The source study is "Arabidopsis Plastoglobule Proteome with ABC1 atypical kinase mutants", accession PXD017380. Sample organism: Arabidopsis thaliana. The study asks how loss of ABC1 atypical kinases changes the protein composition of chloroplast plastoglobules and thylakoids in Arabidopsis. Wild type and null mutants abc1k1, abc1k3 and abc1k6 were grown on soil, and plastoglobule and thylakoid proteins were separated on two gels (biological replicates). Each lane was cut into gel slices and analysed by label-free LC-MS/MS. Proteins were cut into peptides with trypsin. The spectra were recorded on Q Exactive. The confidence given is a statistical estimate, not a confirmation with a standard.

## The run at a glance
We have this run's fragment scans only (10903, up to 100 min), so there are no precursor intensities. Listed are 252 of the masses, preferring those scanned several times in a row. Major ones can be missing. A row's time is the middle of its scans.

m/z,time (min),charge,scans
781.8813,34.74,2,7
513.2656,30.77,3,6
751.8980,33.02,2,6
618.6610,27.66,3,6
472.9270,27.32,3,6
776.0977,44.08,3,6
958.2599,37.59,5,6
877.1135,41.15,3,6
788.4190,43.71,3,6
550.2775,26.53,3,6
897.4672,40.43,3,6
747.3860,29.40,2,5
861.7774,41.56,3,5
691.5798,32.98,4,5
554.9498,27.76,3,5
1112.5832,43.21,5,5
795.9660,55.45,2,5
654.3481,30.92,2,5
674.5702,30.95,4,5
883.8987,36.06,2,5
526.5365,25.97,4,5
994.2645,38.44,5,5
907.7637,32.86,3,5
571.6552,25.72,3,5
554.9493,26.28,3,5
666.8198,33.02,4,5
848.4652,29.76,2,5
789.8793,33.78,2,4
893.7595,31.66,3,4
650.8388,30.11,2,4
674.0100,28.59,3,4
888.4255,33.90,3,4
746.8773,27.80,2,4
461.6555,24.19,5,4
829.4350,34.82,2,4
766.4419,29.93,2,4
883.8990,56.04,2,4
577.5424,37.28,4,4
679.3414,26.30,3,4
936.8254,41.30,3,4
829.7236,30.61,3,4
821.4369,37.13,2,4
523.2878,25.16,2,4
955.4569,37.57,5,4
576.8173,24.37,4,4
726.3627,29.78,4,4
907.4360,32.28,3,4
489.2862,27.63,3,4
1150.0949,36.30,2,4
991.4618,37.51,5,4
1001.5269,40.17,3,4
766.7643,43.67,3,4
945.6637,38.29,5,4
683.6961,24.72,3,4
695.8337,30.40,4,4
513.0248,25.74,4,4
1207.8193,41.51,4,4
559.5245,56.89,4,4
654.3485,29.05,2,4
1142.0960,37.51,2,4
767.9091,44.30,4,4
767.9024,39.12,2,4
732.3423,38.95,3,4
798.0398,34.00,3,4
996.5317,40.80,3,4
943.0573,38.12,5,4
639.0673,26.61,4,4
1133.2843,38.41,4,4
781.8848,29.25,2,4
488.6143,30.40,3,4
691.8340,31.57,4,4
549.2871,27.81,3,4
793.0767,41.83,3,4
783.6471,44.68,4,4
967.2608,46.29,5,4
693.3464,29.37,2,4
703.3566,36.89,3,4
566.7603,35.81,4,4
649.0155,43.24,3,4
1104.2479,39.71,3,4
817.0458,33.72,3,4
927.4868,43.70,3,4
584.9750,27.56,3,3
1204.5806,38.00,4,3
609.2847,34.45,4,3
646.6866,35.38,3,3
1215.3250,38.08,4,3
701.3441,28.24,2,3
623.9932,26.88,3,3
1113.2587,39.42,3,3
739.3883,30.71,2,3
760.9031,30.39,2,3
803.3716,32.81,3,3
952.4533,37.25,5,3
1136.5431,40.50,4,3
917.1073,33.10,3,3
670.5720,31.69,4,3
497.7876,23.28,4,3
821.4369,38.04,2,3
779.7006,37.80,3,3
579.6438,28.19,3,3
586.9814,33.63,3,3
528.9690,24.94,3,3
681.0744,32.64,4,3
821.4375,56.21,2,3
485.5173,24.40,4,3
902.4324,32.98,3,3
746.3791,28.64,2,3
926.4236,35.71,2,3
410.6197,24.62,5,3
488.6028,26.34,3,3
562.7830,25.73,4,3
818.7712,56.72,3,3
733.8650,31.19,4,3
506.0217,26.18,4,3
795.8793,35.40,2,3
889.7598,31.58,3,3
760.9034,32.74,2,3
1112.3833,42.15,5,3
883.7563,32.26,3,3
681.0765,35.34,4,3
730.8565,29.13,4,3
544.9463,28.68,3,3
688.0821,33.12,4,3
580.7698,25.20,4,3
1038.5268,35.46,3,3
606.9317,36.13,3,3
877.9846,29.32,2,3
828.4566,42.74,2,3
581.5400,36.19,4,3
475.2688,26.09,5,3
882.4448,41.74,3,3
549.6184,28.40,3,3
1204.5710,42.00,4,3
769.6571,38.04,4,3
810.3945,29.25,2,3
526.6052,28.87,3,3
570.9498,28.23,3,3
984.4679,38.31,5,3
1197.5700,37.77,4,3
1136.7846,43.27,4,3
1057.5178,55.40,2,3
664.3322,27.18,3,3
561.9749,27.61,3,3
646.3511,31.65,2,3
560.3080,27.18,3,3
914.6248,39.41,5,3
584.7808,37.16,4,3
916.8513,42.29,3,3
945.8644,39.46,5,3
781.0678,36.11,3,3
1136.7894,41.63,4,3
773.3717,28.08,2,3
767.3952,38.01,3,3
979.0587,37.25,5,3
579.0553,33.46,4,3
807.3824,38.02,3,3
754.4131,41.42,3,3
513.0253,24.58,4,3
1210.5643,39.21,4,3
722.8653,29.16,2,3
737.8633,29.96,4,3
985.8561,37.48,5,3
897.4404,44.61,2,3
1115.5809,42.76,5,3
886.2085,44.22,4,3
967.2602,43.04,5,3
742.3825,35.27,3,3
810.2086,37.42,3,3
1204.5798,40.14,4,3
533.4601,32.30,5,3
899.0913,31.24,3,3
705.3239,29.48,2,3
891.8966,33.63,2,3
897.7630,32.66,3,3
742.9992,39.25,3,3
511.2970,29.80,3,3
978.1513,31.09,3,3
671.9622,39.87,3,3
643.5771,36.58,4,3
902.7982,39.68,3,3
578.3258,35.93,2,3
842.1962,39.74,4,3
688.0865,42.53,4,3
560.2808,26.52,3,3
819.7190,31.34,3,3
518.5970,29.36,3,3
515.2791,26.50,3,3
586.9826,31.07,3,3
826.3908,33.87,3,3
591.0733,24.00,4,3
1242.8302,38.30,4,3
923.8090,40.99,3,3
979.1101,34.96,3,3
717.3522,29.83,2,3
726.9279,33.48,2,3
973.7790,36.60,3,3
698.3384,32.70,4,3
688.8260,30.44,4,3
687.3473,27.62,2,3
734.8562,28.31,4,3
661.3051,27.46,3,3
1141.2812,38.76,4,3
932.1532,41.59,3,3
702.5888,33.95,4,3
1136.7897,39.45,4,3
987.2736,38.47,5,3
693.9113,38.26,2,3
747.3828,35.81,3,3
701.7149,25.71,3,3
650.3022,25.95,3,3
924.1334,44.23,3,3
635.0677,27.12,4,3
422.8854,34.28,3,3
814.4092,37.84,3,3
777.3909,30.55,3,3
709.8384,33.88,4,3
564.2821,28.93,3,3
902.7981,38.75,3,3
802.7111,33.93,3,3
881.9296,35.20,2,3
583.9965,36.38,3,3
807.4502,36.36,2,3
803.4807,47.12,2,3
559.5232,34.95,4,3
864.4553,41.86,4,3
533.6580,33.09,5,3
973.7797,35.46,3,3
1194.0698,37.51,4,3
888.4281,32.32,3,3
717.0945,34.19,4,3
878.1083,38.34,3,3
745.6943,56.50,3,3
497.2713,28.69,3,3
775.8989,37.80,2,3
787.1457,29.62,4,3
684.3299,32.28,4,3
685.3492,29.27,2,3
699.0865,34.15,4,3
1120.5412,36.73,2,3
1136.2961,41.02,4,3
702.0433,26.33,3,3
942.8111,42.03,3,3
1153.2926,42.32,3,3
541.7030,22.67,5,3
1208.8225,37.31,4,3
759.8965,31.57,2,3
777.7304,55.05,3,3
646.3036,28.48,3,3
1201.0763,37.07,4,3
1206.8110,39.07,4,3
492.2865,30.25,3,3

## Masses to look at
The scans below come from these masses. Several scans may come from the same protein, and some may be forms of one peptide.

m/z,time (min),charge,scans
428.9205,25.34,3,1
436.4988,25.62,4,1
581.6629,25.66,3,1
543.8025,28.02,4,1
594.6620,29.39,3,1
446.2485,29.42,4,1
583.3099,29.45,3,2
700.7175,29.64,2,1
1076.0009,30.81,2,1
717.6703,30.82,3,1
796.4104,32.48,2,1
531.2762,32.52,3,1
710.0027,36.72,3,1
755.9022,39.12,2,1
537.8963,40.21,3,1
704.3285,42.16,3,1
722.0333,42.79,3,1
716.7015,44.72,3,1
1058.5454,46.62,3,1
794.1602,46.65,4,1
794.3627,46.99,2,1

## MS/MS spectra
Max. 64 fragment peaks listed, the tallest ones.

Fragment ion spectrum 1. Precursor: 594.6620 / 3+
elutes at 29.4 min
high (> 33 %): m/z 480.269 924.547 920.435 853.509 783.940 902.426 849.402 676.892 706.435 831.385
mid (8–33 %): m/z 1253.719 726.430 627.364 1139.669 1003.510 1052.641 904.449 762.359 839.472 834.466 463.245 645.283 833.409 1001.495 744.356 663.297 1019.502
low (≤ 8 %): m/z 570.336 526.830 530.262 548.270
Explained peaks:
- y4, 480.27
- y8, 924.55
- y7, 853.51
- y14++, 783.94
- y12++, 676.89
- y6, 706.44
- y11, 1253.72
- y13++, 726.43
- y11++, 627.36
- y10, 1139.67
- y9, 1052.64
- y15++, 834.47
- y4-NH3, 463.25
- y10++, 570.34
- y9++, 526.83
- b10-NH3++, 530.26
Assignment: NTDVVNSKAFLLPHAR (99%)

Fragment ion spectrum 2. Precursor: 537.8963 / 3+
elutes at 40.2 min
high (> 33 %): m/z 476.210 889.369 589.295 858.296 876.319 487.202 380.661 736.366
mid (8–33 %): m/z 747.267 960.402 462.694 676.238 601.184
Explained peaks:
- y4, 476.21
- y7, 889.37
- y5, 589.30
- b7-H2O, 858.30
- b7, 876.32
- b4-H2O, 487.20
- y6, 736.37
- y8, 960.40
Assignment: QFNDFAEFLGDER with an aluminium ion in place of three protons (+23.958 Da) (unlocalised) (40%)

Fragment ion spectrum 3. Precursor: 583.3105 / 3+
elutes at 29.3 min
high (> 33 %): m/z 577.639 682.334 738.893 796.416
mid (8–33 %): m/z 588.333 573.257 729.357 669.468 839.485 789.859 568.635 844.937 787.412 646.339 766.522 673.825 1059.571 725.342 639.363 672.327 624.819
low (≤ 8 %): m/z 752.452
Explained peaks:
- p-NH3+++, 577.64
- b12++, 682.33
- y13++, 738.89
- y14++, 796.42
- y10++, 588.33
- b5, 573.26
- b7, 729.36
- y7-NH3, 839.49
- b14++, 787.41
- b12-NH3++, 673.83
- y9-NH3, 1059.57
- y5-NH3, 639.36
- b6, 672.33
- b11++, 624.82
- y6-NH3, 752.45
Assignment: RDTAEVGYSLRDLPR (99%)

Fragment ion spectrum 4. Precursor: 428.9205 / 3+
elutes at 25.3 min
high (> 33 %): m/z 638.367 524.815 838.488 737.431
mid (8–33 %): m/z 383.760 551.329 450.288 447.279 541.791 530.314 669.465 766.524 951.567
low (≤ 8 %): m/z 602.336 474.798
Explained peaks:
- y5, 638.37
- y9++, 524.82
- y7, 838.49
- y6, 737.43
- y4, 551.33
- y3, 450.29
- b4, 447.28
- b5-H2O, 530.31
- y8, 951.57
Assignment: HVPITVSTFKR (99%)

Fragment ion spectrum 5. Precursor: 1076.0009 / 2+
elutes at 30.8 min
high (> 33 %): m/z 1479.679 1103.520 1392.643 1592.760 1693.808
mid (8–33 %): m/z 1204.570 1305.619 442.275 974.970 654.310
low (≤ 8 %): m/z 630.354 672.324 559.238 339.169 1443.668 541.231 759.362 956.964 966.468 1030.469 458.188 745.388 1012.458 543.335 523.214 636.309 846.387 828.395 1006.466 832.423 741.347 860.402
Explained peaks:
- y14, 1479.68
- y10, 1103.52
- y13, 1392.64
- y15, 1592.76
- y16, 1693.81
- y11, 1204.57
- y12, 1305.62
- y4, 442.28
- y19++, 974.97
- b7-H2O, 654.31
- y6, 630.35
- b7, 672.32
- b6, 559.24
- b6-H2O, 541.23
- b8, 759.36
- y19-NH3++, 966.47
- b11-H2O, 1030.47
- b5, 458.19
- y7, 745.39
- y5, 543.34
- b9, 846.39
- y9, 1006.47
- y8, 832.42
- b8-H2O, 741.35
Assignment: SDPSATLSSTTPC(pam)SDSTPLGR (90%)

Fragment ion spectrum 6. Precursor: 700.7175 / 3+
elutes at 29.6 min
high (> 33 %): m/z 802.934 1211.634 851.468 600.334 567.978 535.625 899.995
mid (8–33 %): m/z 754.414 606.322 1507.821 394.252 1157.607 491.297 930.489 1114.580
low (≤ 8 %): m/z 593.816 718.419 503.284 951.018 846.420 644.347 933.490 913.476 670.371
Explained peaks:
- y15++, 802.93
- y11, 1211.63
- y16++, 851.47
- y17+++, 600.33
- y17++, 900.00
- y14++, 754.41
- y11++, 606.32
- y14, 1507.82
- int PPPAK, 491.30
- y8, 930.49
- y10, 1114.58
- y6, 718.42
- y8-NH3, 913.48
- y12++, 670.37
Assignment: TVTPPPPAKPPSPDITITDR (90%)

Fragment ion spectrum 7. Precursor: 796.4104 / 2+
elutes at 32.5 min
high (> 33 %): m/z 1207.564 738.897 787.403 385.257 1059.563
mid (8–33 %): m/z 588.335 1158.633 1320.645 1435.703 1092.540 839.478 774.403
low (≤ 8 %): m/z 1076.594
Explained peaks:
- b11, 1207.56
- y13++, 738.90
- p-H2O++, 787.40
- y3, 385.26
- y9-NH3, 1059.56
- y10++, 588.34
- y10-NH3, 1158.63
- b12, 1320.65
- b10, 1092.54
- y7-NH3, 839.48
- y9, 1076.59
Assignment: DTAEVGYSLRDLPR (90%)

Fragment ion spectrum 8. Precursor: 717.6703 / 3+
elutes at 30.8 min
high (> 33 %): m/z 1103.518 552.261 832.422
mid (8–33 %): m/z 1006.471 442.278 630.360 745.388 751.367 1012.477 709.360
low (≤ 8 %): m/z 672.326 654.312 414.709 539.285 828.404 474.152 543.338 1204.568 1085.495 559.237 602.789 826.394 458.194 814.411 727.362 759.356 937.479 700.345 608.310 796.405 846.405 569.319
The same neutral mass as scan 5, in a different charge state and at about the same time. Shared peaks include that scan's b8, y4, y6, y7, y8, y9, y10 and y11.
Explained peaks:
- y10, 1103.52
- y10++, 552.26
- y8, 832.42
- y9, 1006.47
- y4, 442.28
- y6, 630.36
- y7, 745.39
- b7, 672.33
- b7-H2O, 654.31
- y11, 1204.57
- y10-H2O, 1085.50
- b6, 559.24
- y11++, 602.79
- b5, 458.19
- y8-H2O, 814.41
- b8, 759.36
Assignment: SDPSATLSSTTPC(pam)SDSTPLGR (90%)

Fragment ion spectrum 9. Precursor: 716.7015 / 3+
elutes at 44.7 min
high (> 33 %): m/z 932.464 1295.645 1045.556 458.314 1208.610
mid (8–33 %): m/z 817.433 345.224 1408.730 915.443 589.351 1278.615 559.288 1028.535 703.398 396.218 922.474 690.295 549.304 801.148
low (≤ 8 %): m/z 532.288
Explained peaks:
- y8, 932.46
- y11, 1295.65
- y9, 1045.56
- y4, 458.31
- y10, 1208.61
- y7, 817.43
- y3, 345.22
- y12, 1408.73
- y8-NH3, 915.44
- y5, 589.35
- y11-NH3, 1278.62
- b6-H2O, 559.29
- y9-NH3, 1028.54
- y6, 703.40
- b5-H2O, 396.22
- b9-H2O, 922.47
Assignment: SVGGLYYLSYLDNNMLLGR (99%)

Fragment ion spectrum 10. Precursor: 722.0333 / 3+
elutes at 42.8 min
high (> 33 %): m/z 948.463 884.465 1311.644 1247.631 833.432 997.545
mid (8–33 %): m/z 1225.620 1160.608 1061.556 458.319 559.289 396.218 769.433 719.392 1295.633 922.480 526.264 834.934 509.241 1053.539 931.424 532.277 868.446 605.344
Against scan 9, the neutral mass is about 16.00 Da heavier. Moved by the same mass: that scan's y5 to 605.34, y6 to 719.39, y7 to 833.43, y8 to 948.46, y9 to 1061.56.
Explained peaks:
- y8, 948.46
- y8-CH4SO, 884.47
- y11, 1311.64
- y7, 833.43
- y9-CH4SO, 997.55
- y10-CH4SO, 1160.61
- y9, 1061.56
- b6-H2O, 559.29
- y7-CH4SO, 769.43
- y6, 719.39
- b9-H2O, 922.48
- y8-NH3, 931.42
- y5, 605.34
Assignment: SVGGLYYLSYLDNNM(ox)LLGR (90%)

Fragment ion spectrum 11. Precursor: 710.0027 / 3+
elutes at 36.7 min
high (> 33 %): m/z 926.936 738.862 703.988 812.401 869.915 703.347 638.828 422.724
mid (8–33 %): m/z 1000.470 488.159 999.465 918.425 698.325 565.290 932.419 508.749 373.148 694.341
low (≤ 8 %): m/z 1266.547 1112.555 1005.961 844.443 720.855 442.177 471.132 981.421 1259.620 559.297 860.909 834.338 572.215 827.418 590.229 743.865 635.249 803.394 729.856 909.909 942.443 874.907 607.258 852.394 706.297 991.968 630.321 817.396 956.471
Explained peaks:
- y16++, 926.94
- y13++, 738.86
- y14++, 812.40
- y15++, 869.92
- y12++, 703.35
- y11++, 638.83
- y7++, 422.72
- y17++, 1000.47
- y9-NH3, 999.47
- y16-NH3++, 918.43
- y10++, 565.29
- y9++, 508.75
- b3-NH3, 373.15
- y12-H2O++, 694.34
- b11-H2O, 1266.55
- y10-NH3, 1112.56
- y7, 844.44
- b8-H2O, 981.42
- y11-NH3, 1259.62
- y5, 559.30
- y15-H2O++, 860.91
- b7-H2O, 834.34
- y7-NH3, 827.42
- b5-NH3, 635.25
- y14-H2O++, 803.39
- y13-H2O++, 729.86
- y8-NH3, 942.44
Assignment: QFNDFAEFLGDERAQNAR (99%)

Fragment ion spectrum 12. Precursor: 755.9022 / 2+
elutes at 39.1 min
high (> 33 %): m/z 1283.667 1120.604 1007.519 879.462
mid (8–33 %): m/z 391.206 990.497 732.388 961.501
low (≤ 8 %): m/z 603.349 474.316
Explained peaks:
- y10, 1283.67
- y9, 1120.60
- y8, 1007.52
- y7, 879.46
- y8-NH3, 990.50
- y6, 732.39
- y5, 603.35
Assignment: NIYLQFEEISVR (99%)

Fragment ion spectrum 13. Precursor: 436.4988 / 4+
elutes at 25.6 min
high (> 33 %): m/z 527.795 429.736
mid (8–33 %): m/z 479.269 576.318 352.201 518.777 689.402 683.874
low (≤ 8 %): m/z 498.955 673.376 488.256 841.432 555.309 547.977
Explained peaks:
- y10++, 527.80
- y8++, 429.74
- y9++, 479.27
- b5, 576.32
- y10+++, 352.20
- y10-H2O++, 518.78
- b6, 689.40
- y13++, 683.87
- y14+++, 498.96
- y6, 673.38
- y8-NH3, 841.43
- y5-NH3, 555.31
- y15+++, 547.98
Assignment: TFKAQIPVNATSPGRR (99%)

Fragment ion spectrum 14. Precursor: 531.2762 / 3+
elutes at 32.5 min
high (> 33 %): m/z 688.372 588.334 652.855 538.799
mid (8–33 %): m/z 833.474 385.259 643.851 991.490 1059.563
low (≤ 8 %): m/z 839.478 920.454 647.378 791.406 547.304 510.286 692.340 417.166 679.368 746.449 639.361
Explained peaks:
- y12++, 688.37
- y10++, 588.33
- y11++, 652.86
- y9++, 538.80
- y3, 385.26
- y11-H2O++, 643.85
- y9-NH3, 1059.56
- y7-NH3, 839.48
- y8++, 510.29
- b4, 417.17
- y12-H2O++, 679.37
- y5-NH3, 639.36
Assignment: DTAEVGYSLRDLPR (90%)

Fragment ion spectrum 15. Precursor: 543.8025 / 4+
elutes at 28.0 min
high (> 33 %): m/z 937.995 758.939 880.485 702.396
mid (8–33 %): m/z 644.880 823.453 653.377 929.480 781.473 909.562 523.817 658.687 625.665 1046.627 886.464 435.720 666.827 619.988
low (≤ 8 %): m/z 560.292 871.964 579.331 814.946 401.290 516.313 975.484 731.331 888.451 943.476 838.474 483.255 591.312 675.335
Explained peaks:
- y15++, 938.00
- y12++, 758.94
- y14++, 880.49
- y11++, 702.40
- y10++, 644.88
- y13++, 823.45
- y5, 653.38
- y15-NH3++, 929.48
- y6, 781.47
- y7, 909.56
- y8++, 523.82
- y16+++, 658.69
- y15+++, 625.67
- y8, 1046.63
- b15++, 886.46
- y14-NH3++, 871.96
- y9-H2O++, 579.33
- y13-NH3++, 814.95
- y3, 401.29
- y4, 516.31
- b15+++, 591.31
Assignment: VVVDNELDLEHKKHDLLR (99%)

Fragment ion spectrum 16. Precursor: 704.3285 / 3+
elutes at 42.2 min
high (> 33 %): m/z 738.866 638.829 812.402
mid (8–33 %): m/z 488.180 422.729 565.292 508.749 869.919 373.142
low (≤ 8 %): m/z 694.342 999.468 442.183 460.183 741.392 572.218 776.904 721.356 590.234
Relative to scan 11, the neutral mass is about 17.02 Da lighter. Recurring here: scan 11's y7++, y9++, y10++, y11++, y13++, y14++ and y15++.
Explained peaks:
- y13++, 738.87
- y11++, 638.83
- y14++, 812.40
- b4, 488.18
- y7++, 422.73
- y10++, 565.29
- y9++, 508.75
- y15++, 869.92
- y12-H2O++, 694.34
- y9-NH3, 999.47
- a4, 460.18
Assignment: (pyro)-QFNDFAEFLGDERAQNAR (90%)

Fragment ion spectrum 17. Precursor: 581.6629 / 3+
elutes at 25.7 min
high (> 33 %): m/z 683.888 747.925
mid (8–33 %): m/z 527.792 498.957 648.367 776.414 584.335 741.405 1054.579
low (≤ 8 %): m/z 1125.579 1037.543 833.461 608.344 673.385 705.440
Same neutral mass as scan 13, at another charge and at about the same time. The peaks in common include scan 13's y6, y10++, y13++ and y14+++.
Explained peaks:
- y13++, 683.89
- y14++, 747.93
- y10++, 527.79
- y14+++, 498.96
- y12++, 648.37
- b15-NH3++, 776.41
- y11++, 584.34
- y10, 1054.58
- y10-NH3, 1037.54
- y6, 673.39
Assignment: TFKAQIPVNATSPGRR (90%)

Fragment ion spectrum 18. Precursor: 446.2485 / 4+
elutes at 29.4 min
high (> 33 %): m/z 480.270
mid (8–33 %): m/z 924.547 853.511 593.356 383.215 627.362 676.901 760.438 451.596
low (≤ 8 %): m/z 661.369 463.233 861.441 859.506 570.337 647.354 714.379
The same neutral mass as scan 1, in a different charge state and at about the same time. Recurring here: that scan's y4, y7, y8, y10++, y11++ and y12++.
Explained peaks:
- y4, 480.27
- y8, 924.55
- y7, 853.51
- y5, 593.36
- y3, 383.22
- y11++, 627.36
- y12++, 676.90
- y12+++, 451.60
- y10++, 570.34
Assignment: NTDVVNSKAFLLPHAR (99%)

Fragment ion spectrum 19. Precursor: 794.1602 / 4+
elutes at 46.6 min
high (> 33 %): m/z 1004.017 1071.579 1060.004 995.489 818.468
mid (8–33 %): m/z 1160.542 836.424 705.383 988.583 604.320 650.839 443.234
Explained peaks:
- y9, 1071.58
- y19++, 1060.00
- y18++, 995.49
- y15++, 836.42
Assignment: SIIEEALVTVEGFNGGEEIDPVKLDGTWR (60%)

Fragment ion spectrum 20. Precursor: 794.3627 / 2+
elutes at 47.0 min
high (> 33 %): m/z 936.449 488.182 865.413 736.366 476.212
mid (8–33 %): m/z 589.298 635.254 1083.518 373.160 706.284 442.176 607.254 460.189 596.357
Explained peaks:
- y8, 936.45
- b4-NH3, 488.18
- y7, 865.41
- y6, 736.37
- y4, 476.21
- y5, 589.30
- b5-NH3, 635.25
- y9, 1083.52
- b6-NH3, 706.28
Assignment: QFNDFAEFLGDER (99%)

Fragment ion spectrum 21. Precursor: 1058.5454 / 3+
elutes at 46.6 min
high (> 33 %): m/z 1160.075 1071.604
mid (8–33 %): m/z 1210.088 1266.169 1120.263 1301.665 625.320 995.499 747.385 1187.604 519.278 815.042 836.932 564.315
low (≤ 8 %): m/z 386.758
Explained peaks:
- y21++, 1160.08
- y9, 1071.60
- y23++, 1266.17
- y24++, 1301.67
- b6-H2O, 625.32
- y18++, 995.50
- y6, 747.39
- y4, 519.28
Assignment: SIIEEALVTVEGFNGGEEIDPVKLDGTWR (60%)

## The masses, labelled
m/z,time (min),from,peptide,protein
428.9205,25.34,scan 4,HVPITVSTFKR,CYP28
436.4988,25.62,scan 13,TFKAQIPVNATSPGRR,PAP10
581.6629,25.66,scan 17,TFKAQIPVNATSPGRR,PAP10
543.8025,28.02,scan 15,VVVDNELDLEHKKHDLLR,PAP10
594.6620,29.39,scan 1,NTDVVNSKAFLLPHAR,CYP28
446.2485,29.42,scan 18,NTDVVNSKAFLLPHAR,CYP28
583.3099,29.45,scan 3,RDTAEVGYSLRDLPR,CYP28
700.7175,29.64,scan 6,TVTPPPPAKPPSPDITITDR,CYP28
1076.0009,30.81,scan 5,SDPSATLSSTTPC(pam)SDSTPLGR,CYP28
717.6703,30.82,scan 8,SDPSATLSSTTPC(pam)SDSTPLGR,CYP28
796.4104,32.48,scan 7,DTAEVGYSLRDLPR,CYP28
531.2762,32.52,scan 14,DTAEVGYSLRDLPR,CYP28
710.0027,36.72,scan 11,QFNDFAEFLGDERAQNAR,CYP28
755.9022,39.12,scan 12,NIYLQFEEISVR,PAP10
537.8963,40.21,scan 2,QFNDFAEFLGDER with an aluminium ion in place of three protons (+23.958 Da) (unlocalised) (only a guess),"CYP28, if the peptide is right"
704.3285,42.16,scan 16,(pyro)-QFNDFAEFLGDERAQNAR,CYP28
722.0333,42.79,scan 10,SVGGLYYLSYLDNNM(ox)LLGR,PAP10
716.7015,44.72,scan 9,SVGGLYYLSYLDNNMLLGR,PAP10
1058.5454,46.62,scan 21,SIIEEALVTVEGFNGGEEIDPVKLDGTWR (uncertain),"PAP10, if the peptide is right"
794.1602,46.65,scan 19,SIIEEALVTVEGFNGGEEIDPVKLDGTWR (uncertain),"PAP10, if the peptide is right"
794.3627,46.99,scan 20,QFNDFAEFLGDER,CYP28

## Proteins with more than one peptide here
- Scans 1, 3, 4, 5, 6, 7, 8, 11, 14, 16, 18 and 20: 8 peptides of Peptidyl-prolyl cis-trans isomerase CYP28, chloroplastic (CYP28, O65220). These scans cover residues 25-44, 58-78, 87-97, 130-160 and 234-251 of its 281 residues. Scan 2 may belong here too.
- Scans 9, 10, 12, 13, 15 and 17: 4 peptides of Probable plastid-lipid-associated protein 10, chloroplastic (PAP10, Q8W4F1). These scans cover residues 52-69, 189-200 and 232-266 of its 284 residues. Scans 19 and 21 may belong here too.